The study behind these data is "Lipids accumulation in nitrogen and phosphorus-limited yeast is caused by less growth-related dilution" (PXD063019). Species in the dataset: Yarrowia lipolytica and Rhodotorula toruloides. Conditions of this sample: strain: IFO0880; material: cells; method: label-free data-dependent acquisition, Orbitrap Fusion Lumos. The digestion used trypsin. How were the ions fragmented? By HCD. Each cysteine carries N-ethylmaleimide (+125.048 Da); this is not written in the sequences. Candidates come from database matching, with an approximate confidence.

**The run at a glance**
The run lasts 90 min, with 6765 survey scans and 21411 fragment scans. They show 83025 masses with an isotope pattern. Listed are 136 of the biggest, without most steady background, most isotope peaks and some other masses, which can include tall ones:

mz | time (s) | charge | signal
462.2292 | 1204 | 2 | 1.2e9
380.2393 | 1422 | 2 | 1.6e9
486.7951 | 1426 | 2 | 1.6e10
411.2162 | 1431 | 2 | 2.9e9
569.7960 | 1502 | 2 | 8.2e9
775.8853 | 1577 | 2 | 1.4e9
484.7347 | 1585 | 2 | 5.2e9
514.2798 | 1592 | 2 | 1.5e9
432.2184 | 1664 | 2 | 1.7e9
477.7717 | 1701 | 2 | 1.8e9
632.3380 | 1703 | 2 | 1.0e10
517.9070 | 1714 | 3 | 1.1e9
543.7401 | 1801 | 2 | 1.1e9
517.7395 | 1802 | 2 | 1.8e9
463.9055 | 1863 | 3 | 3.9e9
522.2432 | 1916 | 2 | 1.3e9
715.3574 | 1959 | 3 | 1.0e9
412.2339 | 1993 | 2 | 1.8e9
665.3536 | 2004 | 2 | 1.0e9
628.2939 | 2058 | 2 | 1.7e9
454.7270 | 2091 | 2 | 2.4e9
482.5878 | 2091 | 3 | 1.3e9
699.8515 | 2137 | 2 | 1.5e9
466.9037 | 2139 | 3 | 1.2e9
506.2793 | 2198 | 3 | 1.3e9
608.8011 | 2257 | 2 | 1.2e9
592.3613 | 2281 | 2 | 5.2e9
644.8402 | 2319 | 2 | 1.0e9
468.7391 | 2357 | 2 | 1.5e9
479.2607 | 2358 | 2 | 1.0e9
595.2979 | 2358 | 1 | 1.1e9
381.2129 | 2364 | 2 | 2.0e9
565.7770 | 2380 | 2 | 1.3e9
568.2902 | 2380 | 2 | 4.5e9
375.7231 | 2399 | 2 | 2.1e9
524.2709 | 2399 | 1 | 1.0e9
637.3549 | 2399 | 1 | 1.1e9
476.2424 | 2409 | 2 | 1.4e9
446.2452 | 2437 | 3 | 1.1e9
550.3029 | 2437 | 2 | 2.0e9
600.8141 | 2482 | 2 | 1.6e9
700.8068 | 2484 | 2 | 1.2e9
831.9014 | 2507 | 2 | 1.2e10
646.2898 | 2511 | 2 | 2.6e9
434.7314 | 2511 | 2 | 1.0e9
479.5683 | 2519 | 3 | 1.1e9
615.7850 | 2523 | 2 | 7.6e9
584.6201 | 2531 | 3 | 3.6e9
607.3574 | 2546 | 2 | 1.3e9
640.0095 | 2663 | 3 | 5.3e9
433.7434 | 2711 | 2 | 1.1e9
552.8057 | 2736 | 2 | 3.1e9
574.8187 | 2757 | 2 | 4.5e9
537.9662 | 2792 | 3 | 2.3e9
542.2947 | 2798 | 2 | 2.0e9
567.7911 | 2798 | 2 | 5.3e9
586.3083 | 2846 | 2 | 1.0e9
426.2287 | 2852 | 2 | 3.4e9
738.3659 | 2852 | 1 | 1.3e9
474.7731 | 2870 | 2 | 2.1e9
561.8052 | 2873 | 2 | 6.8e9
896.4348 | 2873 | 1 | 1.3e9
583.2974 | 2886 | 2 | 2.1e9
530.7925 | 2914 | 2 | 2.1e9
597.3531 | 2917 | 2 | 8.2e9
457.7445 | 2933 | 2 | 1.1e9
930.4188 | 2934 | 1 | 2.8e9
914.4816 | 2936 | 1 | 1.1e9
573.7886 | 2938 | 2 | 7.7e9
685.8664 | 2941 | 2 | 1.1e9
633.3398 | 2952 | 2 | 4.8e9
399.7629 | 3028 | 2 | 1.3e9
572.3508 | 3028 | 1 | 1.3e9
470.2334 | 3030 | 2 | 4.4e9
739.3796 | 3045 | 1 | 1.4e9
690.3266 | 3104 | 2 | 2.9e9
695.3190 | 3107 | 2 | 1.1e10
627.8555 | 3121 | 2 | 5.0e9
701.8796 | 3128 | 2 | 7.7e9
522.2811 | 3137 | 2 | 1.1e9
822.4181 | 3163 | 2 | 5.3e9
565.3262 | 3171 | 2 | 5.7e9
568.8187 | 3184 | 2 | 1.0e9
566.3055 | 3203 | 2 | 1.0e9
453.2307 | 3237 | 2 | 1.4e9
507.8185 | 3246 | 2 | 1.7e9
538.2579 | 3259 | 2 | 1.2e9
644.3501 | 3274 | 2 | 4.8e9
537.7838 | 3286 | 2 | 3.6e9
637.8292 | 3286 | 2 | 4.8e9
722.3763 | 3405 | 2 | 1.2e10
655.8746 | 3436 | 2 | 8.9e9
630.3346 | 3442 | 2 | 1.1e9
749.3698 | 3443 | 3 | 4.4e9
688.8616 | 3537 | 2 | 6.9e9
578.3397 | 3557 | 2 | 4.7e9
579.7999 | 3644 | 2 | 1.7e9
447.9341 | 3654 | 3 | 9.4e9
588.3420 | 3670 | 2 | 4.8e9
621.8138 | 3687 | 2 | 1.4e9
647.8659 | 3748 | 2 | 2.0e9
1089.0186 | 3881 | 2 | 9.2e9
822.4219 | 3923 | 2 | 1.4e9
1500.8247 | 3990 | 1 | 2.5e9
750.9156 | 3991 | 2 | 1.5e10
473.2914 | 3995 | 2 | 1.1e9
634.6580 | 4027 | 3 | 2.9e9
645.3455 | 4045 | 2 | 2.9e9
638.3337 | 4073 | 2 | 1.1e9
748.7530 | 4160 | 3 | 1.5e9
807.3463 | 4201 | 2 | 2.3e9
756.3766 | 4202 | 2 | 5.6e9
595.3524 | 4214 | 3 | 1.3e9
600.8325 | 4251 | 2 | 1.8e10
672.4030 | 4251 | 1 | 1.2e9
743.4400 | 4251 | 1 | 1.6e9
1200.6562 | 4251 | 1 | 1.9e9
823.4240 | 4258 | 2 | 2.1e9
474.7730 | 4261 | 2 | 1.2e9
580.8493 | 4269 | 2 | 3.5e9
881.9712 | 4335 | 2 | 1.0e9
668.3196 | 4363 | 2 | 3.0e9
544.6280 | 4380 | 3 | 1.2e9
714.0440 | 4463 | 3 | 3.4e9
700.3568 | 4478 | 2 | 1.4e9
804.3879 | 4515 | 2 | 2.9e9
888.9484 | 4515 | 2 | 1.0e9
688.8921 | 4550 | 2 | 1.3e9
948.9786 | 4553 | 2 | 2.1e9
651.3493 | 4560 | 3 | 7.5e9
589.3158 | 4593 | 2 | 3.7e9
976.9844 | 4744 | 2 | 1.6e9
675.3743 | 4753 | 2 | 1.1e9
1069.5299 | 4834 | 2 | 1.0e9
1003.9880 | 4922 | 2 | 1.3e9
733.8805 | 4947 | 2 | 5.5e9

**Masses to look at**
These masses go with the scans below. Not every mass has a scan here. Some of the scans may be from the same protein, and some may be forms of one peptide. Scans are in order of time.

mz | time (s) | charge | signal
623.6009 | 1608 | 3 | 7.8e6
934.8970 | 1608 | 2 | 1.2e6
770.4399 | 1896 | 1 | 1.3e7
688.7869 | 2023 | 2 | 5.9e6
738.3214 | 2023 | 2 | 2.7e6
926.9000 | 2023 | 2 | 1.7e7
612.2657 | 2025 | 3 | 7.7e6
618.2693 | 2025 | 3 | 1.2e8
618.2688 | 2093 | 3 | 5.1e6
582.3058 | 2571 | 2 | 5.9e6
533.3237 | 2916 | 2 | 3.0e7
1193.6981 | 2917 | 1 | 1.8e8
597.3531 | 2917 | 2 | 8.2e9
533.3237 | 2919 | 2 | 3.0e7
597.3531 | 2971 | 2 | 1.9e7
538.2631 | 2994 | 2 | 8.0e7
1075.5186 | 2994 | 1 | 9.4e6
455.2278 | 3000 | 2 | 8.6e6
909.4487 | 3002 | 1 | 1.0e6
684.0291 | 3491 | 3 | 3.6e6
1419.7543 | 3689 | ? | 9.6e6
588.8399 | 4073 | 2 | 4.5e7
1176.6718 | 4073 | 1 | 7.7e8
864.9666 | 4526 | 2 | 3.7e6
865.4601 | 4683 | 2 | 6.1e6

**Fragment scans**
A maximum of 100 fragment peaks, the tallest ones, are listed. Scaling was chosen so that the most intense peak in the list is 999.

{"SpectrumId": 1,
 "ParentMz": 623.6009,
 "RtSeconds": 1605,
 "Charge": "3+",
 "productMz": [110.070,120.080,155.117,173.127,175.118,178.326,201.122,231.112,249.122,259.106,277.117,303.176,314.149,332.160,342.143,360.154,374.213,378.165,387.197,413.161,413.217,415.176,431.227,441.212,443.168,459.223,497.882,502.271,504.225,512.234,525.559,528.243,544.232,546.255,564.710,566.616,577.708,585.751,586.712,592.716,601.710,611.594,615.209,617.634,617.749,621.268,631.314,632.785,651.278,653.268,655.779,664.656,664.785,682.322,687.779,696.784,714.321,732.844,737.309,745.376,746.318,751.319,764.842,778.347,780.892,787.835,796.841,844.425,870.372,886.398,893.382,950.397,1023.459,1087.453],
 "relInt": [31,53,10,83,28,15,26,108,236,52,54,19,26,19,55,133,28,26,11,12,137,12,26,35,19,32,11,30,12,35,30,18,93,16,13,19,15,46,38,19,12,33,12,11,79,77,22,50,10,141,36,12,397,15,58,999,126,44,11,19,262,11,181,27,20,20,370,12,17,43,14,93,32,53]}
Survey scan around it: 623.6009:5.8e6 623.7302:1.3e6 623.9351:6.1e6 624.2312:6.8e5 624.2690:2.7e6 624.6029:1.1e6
Call: EFTVSAM[+15.9949]HGDM[+15.9949]EQAQR (firm)
Explained peaks:
110.070  H immonium
120.080  F immonium
173.127  int. TV-CO
175.118  y1
201.122  int. TV
249.122  a2
259.106  b2-H2O
277.117  b2
303.176  y2
360.154  b3-H2O
374.213  y3
378.165  b3
413.161  int. AM[+15.9949]HG
443.168  int. SAM[+15.9949]H
459.223  b4-H2O
497.882  y13+++
502.271  y4
512.234  y9-CH4SO++
544.232  y9++
546.255  b5-H2O
585.751  y10-CH4SO++
617.749  y10++
621.268  y11-CH4SO++
631.314  y5
653.268  y11++
664.785  y12-CH4SO++
687.779  y12-H2O++
696.784  y12++
714.321  y13-CH4SO++
737.309  y13-H2O++
746.318  y13++
764.842  y14-CH4SO++
778.347  y6
787.835  y14-H2O++
796.841  y14++
870.372  y15++
886.398  y8-CH4SO
893.382  y7
950.397  y8
1023.459  y9-CH4SO
1087.453  y9

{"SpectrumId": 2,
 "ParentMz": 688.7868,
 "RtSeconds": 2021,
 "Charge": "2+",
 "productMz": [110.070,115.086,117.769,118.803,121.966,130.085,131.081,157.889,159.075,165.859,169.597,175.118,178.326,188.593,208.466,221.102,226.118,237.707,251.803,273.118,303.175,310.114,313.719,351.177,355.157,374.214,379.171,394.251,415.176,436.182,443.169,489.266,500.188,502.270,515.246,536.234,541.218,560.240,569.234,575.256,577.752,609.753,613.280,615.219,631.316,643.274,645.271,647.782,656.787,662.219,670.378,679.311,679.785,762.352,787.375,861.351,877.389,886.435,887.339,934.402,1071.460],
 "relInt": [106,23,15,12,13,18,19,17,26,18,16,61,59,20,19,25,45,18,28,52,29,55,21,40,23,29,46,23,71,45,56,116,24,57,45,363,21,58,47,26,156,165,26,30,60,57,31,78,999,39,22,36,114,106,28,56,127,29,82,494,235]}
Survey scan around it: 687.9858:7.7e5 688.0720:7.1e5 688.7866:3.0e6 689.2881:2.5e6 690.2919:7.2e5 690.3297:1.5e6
Against scan 1, the neutral mass is about 492.22 Da lighter. Shared peaks include scan 1's y1, y2, y3, y4 and y5.
Call: SAM[+15.9949]HGDMEQAQR (firm)
Explained peaks:
110.070  H immonium
131.081  a2
159.075  b2
175.118  y1
303.175  y2
310.114  int. HGD
374.214  y3
379.171  b4-CH4SO
415.176  a4
443.169  b4
500.188  b5
502.270  y4
536.234  y9++
577.752  y10-CH4SO++
609.753  y10++
615.219  b6
631.316  y5
645.271  y11++
656.787  precursor-CH4SO++
679.785  precursor-H2O++
762.352  y6
877.389  y7
934.402  y8
1071.460  y9

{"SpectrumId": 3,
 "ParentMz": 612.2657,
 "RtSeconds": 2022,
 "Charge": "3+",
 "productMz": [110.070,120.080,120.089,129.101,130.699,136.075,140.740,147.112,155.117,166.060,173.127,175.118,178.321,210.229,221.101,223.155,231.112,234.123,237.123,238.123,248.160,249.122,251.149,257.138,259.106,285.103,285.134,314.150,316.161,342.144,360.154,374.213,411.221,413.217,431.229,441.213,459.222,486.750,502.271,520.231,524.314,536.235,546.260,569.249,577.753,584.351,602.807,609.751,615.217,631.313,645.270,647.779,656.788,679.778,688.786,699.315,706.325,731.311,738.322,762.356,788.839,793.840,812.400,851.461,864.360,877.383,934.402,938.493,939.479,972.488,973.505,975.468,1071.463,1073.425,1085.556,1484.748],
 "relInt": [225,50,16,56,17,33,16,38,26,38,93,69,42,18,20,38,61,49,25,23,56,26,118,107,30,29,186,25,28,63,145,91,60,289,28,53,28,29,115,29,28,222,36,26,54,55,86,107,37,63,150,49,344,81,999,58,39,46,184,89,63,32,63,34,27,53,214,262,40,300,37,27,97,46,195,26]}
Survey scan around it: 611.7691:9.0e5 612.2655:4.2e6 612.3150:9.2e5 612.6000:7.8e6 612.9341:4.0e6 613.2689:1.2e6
Relative to scan 1, this peptide measures about 34.01 Da lighter. The peaks in common include that scan's y1, y3, y4 and y5.
Call: [-18.0106]-EFTVSAM[+15.9949]HGDMEQAQR (fair)
Explained peaks:
110.070  H immonium
120.080  F immonium
175.118  y1
231.112  a2
249.122  int. FT
259.106  b2
285.103  int. M[+15.9949]H
316.161  y5++
342.144  b3-H2O
360.154  b3
374.213  y3
431.229  a4
441.213  b4-H2O
459.222  b4
502.271  y4
536.235  y9++
546.260  b5
577.753  y10-CH4SO++
609.751  y10++
631.313  y5
645.270  y11++
656.788  y12-CH4SO++
679.778  y12-H2O++
688.786  y12++
706.325  y13-CH4SO++
738.322  y13++
762.356  y6
788.839  y14++
877.383  y7
934.402  y8
1071.463  y9
1073.425  b10

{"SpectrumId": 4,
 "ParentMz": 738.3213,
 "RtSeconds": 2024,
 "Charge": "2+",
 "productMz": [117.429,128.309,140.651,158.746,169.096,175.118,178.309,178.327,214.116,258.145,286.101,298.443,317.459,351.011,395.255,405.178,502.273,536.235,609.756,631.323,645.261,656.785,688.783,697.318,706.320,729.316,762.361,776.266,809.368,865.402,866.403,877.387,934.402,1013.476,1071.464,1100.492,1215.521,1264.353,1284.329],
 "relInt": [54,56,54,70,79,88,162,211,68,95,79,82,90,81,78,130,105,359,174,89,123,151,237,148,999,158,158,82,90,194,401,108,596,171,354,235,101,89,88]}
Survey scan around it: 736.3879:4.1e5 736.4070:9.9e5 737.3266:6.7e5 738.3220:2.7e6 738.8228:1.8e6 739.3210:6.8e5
Relative to scan 2, the neutral mass is about 99.07 Da heavier. The two peak together, so the shorter may have broken off the longer in the ion source. Shared peaks include that scan's y5, y6, y7, y8, y9, y9++, y10++ and y11++. Moved by the same mass: that scan's b2 to 258.145 (b3 here).
Call: VSAM[+15.9949]HGDMEQAQR (firm)
Explained peaks:
169.096  b2-H2O
175.118  y1
258.145  b3
405.178  b4
502.273  y4
536.235  y9++
609.756  y10++
631.323  y5
645.261  y11++
656.785  y12-CH4SO++
688.783  y12++
706.320  precursor-CH4SO++
729.316  precursor-H2O++
762.361  y6
877.387  y7
934.402  y8
1071.464  y9

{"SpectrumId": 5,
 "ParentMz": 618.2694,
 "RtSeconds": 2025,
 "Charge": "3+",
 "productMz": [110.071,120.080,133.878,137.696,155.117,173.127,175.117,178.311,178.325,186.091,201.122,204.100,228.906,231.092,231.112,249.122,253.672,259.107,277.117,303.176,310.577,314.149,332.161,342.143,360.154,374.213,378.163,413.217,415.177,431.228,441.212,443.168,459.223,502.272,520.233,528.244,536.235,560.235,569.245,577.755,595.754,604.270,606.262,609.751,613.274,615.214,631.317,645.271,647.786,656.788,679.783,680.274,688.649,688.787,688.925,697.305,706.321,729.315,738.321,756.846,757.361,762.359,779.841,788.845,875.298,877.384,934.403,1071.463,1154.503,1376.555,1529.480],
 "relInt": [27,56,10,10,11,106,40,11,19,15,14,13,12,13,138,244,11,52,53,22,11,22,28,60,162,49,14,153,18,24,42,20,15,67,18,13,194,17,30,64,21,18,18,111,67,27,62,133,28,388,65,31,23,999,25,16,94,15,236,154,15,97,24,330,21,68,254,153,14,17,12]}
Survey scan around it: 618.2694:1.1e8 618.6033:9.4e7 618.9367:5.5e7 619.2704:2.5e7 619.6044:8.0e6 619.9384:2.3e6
Relative to scan 1, this peptide measures about 15.99 Da lighter. The peaks in common include that scan's b2, b3, y1, y2, y3, y4 and y5. Moved by the same mass, divided by the ion's charge: that scan's y6 to 762.359, y7 to 877.384, y8 to 934.403, y9 to 1071.463, y9++ to 536.235.
Call: EFTVSAM[+15.9949]HGDMEQAQR (firm)
Explained peaks:
110.071  H immonium
120.080  F immonium
173.127  int. TV-CO
175.117  y1
201.122  int. TV
249.122  a2
259.107  b2-H2O
277.117  b2
303.176  y2
360.154  b3-H2O
374.213  y3
378.163  b3
443.168  int. SAM[+15.9949]H
459.223  b4-H2O
502.272  y4
536.235  y9++
577.755  y10-CH4SO++
609.751  y10++
613.274  y11-CH4SO++
631.317  y5
645.271  y11++
656.788  y12-CH4SO++
679.783  y12-H2O++
680.274  y12-NH3++
688.787  y12++
706.321  y13-CH4SO++
729.315  y13-H2O++
738.321  y13++
756.846  y14-CH4SO++
762.359  y6
779.841  y14-H2O++
788.845  y14++
877.384  y7
934.403  y8
1071.463  y9
1154.503  y10-CH4SO
1376.555  y12

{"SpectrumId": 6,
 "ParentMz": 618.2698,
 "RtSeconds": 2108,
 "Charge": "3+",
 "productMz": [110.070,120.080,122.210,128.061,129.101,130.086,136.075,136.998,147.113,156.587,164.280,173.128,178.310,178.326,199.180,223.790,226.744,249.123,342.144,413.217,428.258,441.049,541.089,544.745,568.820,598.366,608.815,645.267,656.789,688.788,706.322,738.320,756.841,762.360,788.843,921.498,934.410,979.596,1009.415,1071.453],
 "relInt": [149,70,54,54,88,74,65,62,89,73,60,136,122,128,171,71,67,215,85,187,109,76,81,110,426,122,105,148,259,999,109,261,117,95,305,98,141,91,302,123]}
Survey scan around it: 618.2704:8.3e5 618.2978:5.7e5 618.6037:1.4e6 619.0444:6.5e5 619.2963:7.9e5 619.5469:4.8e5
The same precursor as scan 5. Recurring here: scan 5's y6, y8, y9, y11++, y12++, y13++ and y14++.
Call: EFTVSAM[+15.9949]HGDMEQAQR (good)
Explained peaks:
110.070  H immonium
120.080  F immonium
249.123  a2
645.267  y11++
656.789  y12-CH4SO++
688.788  y12++
706.322  y13-CH4SO++
738.320  y13++
756.841  y14-CH4SO++
762.360  y6
788.843  y14++
934.410  y8
1071.453  y9

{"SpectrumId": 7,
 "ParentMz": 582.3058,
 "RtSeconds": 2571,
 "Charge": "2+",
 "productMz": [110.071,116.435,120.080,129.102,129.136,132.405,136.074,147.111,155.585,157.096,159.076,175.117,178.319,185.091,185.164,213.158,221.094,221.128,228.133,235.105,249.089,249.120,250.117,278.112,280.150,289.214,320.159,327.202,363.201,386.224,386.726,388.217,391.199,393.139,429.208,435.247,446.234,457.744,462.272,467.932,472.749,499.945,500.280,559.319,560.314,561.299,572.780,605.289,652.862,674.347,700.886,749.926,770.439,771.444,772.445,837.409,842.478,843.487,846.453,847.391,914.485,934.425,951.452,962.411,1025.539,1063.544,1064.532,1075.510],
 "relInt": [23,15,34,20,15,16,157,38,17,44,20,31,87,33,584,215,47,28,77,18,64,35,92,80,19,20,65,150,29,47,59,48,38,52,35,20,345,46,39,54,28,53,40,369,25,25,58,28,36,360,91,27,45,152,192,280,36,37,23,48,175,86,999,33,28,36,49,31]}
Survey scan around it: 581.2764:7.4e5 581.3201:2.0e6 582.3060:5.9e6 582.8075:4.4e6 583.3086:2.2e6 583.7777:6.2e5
Call: VINYDLPSSR (firm)
Explained peaks:
136.074  Y immonium
157.096  int. PS-CO
175.117  y1
185.091  int. PS
185.164  a2
213.158  b2
228.133  int. IN
250.117  int. NY-CO
278.112  int. NY
327.202  b3
391.199  int. INY
393.139  int. NYD
429.208  y4-NH3
446.234  y4
559.319  y5
605.289  b5
674.347  y6
837.409  y7
934.425  y8-NH3
951.452  y8
1064.532  y9

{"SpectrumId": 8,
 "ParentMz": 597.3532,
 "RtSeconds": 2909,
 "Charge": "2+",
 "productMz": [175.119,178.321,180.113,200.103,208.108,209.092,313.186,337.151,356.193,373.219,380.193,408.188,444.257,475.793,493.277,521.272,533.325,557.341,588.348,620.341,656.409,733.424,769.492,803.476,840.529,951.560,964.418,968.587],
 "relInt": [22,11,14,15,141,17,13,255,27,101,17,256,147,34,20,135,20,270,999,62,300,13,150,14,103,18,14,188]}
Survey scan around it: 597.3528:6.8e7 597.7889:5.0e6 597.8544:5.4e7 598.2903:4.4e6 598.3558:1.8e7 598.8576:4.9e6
Call: QPQALVLAPTR (firm)
Explained peaks:
175.119  y1
200.103  int. QA
208.108  b2-H2O
209.092  b2-NH3
313.186  int. QAL
337.151  b3-NH3
356.193  y3-NH3
373.219  y3
408.188  b4-NH3
444.257  y4
475.793  y9-H2O++
521.272  b5-NH3
533.325  y10++
557.341  y5
588.348  precursor-H2O++
620.341  b6-NH3
656.409  y6
733.424  b7-NH3
769.492  y7
803.476  b8-H2O
840.529  y8
951.560  y9-NH3
968.587  y9

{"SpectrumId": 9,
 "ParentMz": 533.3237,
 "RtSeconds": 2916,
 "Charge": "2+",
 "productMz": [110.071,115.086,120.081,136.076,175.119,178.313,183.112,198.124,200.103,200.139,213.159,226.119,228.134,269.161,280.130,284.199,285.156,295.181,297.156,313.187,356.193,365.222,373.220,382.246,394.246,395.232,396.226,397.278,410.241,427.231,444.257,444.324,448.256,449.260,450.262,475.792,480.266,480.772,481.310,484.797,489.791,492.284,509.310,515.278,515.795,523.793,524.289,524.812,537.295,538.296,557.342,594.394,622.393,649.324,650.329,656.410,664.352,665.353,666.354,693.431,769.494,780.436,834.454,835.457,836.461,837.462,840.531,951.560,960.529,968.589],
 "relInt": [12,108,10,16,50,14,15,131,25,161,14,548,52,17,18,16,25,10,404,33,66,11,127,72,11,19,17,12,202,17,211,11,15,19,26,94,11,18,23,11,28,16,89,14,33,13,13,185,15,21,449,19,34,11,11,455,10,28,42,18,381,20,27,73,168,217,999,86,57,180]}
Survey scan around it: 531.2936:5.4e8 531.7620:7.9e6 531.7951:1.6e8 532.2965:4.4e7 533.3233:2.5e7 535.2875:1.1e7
Relative to scan 8, this peptide measures about 128.06 Da lighter. The two peak together, so the shorter may have broken off the longer in the ion source. The peaks in common include that scan's y1, y3, y4, y5, y6, y7, y8 and y9.
Call: PQALVLAPTR (firm)
Explained peaks:
175.119  y1
198.124  a2
200.103  int. QA
213.159  int. LV
226.119  b2
269.161  a3
280.130  b3-NH3
284.199  int. ALV
297.156  b3
313.187  int. QAL
356.193  y3-NH3
373.220  y3
382.246  a4
410.241  b4
427.231  y4-NH3
444.257  y4
475.792  y9-H2O++
484.797  y9++
492.284  b5-NH3
509.310  b5
524.812  precursor-NH3++
557.342  y5
594.394  a6
622.393  b6
656.410  y6
693.431  b7
769.494  y7
840.531  y8
951.560  y9-NH3
968.589  y9

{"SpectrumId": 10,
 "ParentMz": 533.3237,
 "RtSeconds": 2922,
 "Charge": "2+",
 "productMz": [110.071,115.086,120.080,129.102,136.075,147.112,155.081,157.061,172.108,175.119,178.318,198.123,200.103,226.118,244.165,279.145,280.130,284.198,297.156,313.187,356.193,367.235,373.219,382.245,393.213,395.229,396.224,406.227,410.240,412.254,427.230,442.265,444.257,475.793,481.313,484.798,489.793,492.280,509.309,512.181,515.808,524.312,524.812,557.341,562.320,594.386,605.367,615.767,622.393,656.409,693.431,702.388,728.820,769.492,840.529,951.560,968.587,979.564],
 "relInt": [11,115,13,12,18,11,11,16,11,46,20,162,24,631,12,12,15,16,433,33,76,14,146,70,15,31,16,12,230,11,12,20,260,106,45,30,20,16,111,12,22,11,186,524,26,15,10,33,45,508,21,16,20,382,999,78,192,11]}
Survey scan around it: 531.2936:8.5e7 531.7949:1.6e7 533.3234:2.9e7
Same precursor as scan 9 and at about the same time. The peaks in common include scan 9's y3, y4, y5, y6, y7, y8, y9 and y9++.
Call: PQALVLAPTR (firm)
Explained peaks:
172.108  int. QA-CO
175.119  y1
198.123  a2
200.103  int. QA
226.118  b2
279.145  b3-H2O
280.130  b3-NH3
284.198  int. ALV
297.156  b3
313.187  int. QAL
356.193  y3-NH3
373.219  y3
382.245  a4
393.213  b4-NH3
410.240  b4
412.254  y8-NH3++
427.230  y4-NH3
444.257  y4
475.793  y9-H2O++
481.313  a5
484.798  y9++
492.280  b5-NH3
509.309  b5
524.812  precursor-NH3++
557.341  y5
605.367  b6-NH3
622.393  b6
656.409  y6
693.431  b7
769.492  y7
840.529  y8
951.560  y9-NH3
968.587  y9

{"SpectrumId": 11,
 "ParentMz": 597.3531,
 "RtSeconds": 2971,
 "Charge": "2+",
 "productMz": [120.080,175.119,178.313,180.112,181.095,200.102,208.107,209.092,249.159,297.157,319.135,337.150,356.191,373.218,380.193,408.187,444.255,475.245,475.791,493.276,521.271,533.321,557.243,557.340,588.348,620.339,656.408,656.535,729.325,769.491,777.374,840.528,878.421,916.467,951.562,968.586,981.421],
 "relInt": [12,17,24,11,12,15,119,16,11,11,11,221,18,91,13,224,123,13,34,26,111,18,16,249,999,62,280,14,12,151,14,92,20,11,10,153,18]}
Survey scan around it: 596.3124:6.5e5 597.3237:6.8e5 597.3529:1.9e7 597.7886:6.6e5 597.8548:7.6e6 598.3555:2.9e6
The same precursor as scan 8. Shared peaks include that scan's y3, y4, y5, y6, y7, y8, y9 and y10++.
Call: QPQALVLAPTR (firm)
Explained peaks:
175.119  y1
200.102  int. QA
208.107  b2-H2O
209.092  b2-NH3
297.157  int. PQA
337.150  b3-NH3
356.191  y3-NH3
373.218  y3
408.187  b4-NH3
444.255  y4
475.791  y9-H2O++
521.271  b5-NH3
533.321  y10++
557.340  y5
588.348  precursor-H2O++
620.339  b6-NH3
656.408  y6
769.491  y7
840.528  y8
951.562  y9-NH3
968.586  y9

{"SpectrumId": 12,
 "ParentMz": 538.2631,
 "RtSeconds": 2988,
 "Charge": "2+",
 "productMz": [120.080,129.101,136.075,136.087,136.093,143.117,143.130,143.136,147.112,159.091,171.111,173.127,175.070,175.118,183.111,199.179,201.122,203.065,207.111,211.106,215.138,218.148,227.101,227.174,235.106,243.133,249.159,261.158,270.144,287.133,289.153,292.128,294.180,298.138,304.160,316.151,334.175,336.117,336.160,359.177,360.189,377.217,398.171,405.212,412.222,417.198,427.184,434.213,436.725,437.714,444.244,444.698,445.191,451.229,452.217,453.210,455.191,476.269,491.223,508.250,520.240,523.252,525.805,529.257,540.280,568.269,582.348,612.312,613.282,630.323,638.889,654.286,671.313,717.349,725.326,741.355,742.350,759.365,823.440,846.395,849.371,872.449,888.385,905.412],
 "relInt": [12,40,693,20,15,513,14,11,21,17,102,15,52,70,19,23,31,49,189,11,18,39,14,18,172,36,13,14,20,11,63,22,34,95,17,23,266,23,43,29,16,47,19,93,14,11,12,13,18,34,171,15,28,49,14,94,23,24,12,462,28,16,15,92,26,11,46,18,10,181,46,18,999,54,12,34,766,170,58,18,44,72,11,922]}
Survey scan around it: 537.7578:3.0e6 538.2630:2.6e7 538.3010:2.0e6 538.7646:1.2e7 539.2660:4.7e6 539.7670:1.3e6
Call: GIYAYGFER (firm)
Explained peaks:
120.080  F immonium
136.075  Y immonium
143.117  a2
171.111  b2
175.118  y1
207.111  int. YA-CO
235.106  int. YA
287.133  y2-NH3
292.128  int. AYG
304.160  y2
334.175  b3
336.160  y5++
377.217  a4
398.171  int. YAY
405.212  b4
444.698  y7-NH3++
451.229  y3
453.210  y7++
455.191  int. YAYG
491.223  y4-NH3
508.250  y4
529.257  precursor-H2O++
540.280  a5
568.269  b5
654.286  y5-NH3
671.313  y5
725.326  y6-NH3
742.350  y6
888.385  y7-NH3
905.412  y7

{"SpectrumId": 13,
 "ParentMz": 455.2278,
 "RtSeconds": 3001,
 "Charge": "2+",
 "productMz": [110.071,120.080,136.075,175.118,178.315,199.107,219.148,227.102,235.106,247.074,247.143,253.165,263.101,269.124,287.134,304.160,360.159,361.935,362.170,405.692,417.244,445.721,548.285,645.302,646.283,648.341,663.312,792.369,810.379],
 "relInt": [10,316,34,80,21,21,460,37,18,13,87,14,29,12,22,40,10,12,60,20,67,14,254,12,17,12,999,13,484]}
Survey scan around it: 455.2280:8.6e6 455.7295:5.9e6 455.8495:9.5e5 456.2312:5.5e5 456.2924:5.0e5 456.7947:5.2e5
Call: VFDMIQ[+0.9840]R (firm)
Explained peaks:
120.080  F immonium
175.118  y1
219.148  a2
235.106  int. FD-CO
247.074  int. DM
247.143  b2
263.101  int. FD
287.134  y2-NH3
304.160  y2
360.159  int. DMI
362.170  b3
405.692  y6++
417.244  y3
548.285  y4
645.302  y5-H2O
646.283  y5-NH3
663.312  y5
792.369  y6-H2O
810.379  y6

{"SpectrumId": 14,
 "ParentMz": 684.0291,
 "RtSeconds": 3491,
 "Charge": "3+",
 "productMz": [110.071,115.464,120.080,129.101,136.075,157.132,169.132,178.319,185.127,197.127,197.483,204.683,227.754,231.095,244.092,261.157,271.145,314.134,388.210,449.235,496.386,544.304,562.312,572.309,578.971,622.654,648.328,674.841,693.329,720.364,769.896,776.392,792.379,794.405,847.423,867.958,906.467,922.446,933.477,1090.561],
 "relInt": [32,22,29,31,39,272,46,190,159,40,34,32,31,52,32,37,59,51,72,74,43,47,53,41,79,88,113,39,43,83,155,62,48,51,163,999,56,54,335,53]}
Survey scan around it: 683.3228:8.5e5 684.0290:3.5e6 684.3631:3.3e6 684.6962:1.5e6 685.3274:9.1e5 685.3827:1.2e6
Call: AIMPVVAGHDVIAQAQSGTGK (good)
Explained peaks:
110.071  H immonium
129.101  y1-H2O
157.132  a2
169.132  int. PV-CO
185.127  b2
197.127  int. PV
449.235  y5
578.971  y18+++
622.654  y19+++
648.328  y7
720.364  y15++
769.896  y16++
776.392  y8
847.423  y9
867.958  y18++
933.477  y19++
1090.561  b11

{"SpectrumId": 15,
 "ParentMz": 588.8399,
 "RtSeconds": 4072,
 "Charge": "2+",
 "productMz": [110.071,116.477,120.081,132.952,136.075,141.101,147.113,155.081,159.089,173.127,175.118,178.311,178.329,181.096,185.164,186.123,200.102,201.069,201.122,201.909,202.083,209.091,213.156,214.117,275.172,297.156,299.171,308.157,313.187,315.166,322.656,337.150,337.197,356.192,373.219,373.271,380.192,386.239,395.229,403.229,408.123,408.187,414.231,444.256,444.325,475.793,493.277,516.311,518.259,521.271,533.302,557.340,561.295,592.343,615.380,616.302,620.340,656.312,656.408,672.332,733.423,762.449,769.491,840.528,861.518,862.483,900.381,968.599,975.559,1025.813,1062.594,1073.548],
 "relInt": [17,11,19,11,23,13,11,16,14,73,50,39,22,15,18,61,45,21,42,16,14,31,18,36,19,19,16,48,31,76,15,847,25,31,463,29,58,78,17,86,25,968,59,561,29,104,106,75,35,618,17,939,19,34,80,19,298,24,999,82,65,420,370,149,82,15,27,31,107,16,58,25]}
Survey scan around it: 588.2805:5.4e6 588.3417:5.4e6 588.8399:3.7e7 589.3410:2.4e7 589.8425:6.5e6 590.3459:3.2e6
Compared with scan 11, this peptide measures about 17.03 Da lighter. The peaks in common include that scan's y1, y3, y4, y5, y6, y7 and y8.
Call: [-17.0265]-QPQALVLAPTR (firm)
Explained peaks:
175.118  y1
181.096  a2
200.102  int. QA
209.091  b2
297.156  int. PQA
313.187  int. QAL
337.150  b3
356.192  y3-NH3
373.219  y3
380.192  a4
408.187  b4
444.256  y4
475.793  y9-H2O++
493.277  a5
521.271  b5
557.340  y5
592.343  a6
620.340  b6
656.408  y6
733.423  b7
769.491  y7
840.528  y8
Likely also present: LSNVFVIGAGAK [z=2] - y1 147.113, b2 201.122, y3 275.172, b3 315.166, y5 403.229, b4 414.231, y6 516.311, y7 615.380, y8 762.449, y9 861.518, y10 975.559, y11 1062.594

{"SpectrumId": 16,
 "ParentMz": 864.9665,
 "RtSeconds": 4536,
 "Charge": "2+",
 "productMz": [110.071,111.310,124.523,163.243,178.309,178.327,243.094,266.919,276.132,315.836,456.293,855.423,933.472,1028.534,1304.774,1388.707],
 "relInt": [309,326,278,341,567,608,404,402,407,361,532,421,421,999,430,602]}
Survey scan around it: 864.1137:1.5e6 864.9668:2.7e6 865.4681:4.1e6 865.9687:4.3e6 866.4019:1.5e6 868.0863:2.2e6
Call: GVAINFVTQEDVPALR (tentative)
Explained peaks:
456.293  y4
1028.534  y9
1388.707  y12

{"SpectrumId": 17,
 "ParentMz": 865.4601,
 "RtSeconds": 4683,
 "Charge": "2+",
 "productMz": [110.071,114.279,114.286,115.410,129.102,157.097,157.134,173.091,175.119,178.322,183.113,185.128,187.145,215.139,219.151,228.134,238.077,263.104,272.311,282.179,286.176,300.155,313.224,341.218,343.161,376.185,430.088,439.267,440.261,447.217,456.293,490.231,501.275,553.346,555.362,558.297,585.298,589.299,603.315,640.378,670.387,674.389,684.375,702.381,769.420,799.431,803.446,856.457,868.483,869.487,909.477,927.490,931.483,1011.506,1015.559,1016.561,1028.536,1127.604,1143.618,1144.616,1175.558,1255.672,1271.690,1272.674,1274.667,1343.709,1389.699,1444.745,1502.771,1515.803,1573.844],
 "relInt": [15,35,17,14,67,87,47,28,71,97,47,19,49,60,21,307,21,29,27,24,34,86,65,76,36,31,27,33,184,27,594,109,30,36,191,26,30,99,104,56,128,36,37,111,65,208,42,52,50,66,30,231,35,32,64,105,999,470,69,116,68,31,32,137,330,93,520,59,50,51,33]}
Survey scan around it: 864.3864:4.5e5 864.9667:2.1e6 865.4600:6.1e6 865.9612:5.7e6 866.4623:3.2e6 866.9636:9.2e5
Call: GVAIN[+0.9840]FVTQEDVPALR (firm)
Explained peaks:
129.102  a2
157.097  b2
157.134  int. AI-CO
175.119  y1
185.128  int. AI
228.134  b3
263.104  int. N[+0.9840]F
282.179  int. PAL
300.155  int. AIN[+0.9840]
313.224  a4
341.218  b4
376.185  int. IN[+0.9840]F
439.267  y4-NH3
456.293  y4
555.362  y5
585.298  b6-H2O
603.315  b6
670.387  y6
674.389  a7
684.375  b7-H2O
702.381  b7
799.431  y7
856.457  precursor-H2O++
909.477  y8-H2O
927.490  y8
931.483  b9
1011.506  y9-NH3
1028.536  y9
1127.604  y10
1175.558  b11
1274.667  y11
1389.699  y12
1502.771  y13

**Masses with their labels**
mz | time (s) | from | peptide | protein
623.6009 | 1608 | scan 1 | EFTVSAM[+15.9949]HGDM[+15.9949]EQAQR | ATP-dependent RNA helicase eIF4A (A0A0K3CGW5)
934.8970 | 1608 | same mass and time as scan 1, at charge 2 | EFTVSAM[+15.9949]HGDM[+15.9949]EQAQR | ATP-dependent RNA helicase eIF4A (A0A0K3CGW5)
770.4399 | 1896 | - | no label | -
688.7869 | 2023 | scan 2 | SAM[+15.9949]HGDMEQAQR | ATP-dependent RNA helicase eIF4A (A0A0K3CGW5)
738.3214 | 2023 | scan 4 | VSAM[+15.9949]HGDMEQAQR | ATP-dependent RNA helicase eIF4A (A0A0K3CGW5)
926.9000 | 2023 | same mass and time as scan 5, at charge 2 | EFTVSAM[+15.9949]HGDMEQAQR | ATP-dependent RNA helicase eIF4A (A0A0K3CGW5)
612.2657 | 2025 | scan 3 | [-18.0106]-EFTVSAM[+15.9949]HGDMEQAQR (uncertain) | ATP-dependent RNA helicase eIF4A (A0A0K3CGW5), if the peptide is right
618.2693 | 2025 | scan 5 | EFTVSAM[+15.9949]HGDMEQAQR | ATP-dependent RNA helicase eIF4A (A0A0K3CGW5)
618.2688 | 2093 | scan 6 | EFTVSAM[+15.9949]HGDMEQAQR | ATP-dependent RNA helicase eIF4A (A0A0K3CGW5)
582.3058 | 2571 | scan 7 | VINYDLPSSR | ATP-dependent RNA helicase eIF4A (A0A0K3CGW5)
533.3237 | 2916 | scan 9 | PQALVLAPTR | ATP-dependent RNA helicase eIF4A (A0A0K3CGW5)
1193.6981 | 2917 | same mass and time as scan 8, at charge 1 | QPQALVLAPTR | ATP-dependent RNA helicase eIF4A (A0A0K3CGW5)
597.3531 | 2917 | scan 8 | QPQALVLAPTR | ATP-dependent RNA helicase eIF4A (A0A0K3CGW5)
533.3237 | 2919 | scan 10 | PQALVLAPTR | ATP-dependent RNA helicase eIF4A (A0A0K3CGW5)
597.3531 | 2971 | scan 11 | QPQALVLAPTR | ATP-dependent RNA helicase eIF4A (A0A0K3CGW5)
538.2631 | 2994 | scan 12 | GIYAYGFER | ATP-dependent RNA helicase eIF4A (A0A0K3CGW5)
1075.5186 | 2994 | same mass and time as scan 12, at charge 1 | GIYAYGFER | ATP-dependent RNA helicase eIF4A (A0A0K3CGW5)
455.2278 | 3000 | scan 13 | VFDMIQ[+0.9840]R | ATP-dependent RNA helicase eIF4A (A0A0K3CGW5)
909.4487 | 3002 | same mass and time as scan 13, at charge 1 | VFDMIQ[+0.9840]R | ATP-dependent RNA helicase eIF4A (A0A0K3CGW5)
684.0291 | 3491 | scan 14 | AIMPVVAGHDVIAQAQSGTGK | ATP-dependent RNA helicase eIF4A (A0A0K3CGW5)
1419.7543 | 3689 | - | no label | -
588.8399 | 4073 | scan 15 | [-17.0265]-QPQALVLAPTR | ATP-dependent RNA helicase eIF4A (A0A0K3CGW5)
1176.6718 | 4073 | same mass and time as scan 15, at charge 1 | [-17.0265]-QPQALVLAPTR | ATP-dependent RNA helicase eIF4A (A0A0K3CGW5)
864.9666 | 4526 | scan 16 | GVAINFVTQEDVPALR (uncertain) | ATP-dependent RNA helicase eIF4A (A0A0K3CGW5), if the peptide is right
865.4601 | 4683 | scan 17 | GVAIN[+0.9840]FVTQEDVPALR | ATP-dependent RNA helicase eIF4A (A0A0K3CGW5)

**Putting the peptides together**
- Scans 1, 2, 4, 5, 6, 7, 8, 9, 10, 11, 12, 13, 14, 15 and 17: 10 peptides of ATP-dependent RNA helicase eIF4A (FGENESH: predicted gene_4.63, A0A0K3CGW5). These scans cover residues 57-65, 73-93, 111-121, 172-178, 306-321, 354-363 and 380-395 of its 416 residues. Scans 3 and 16 may belong here too.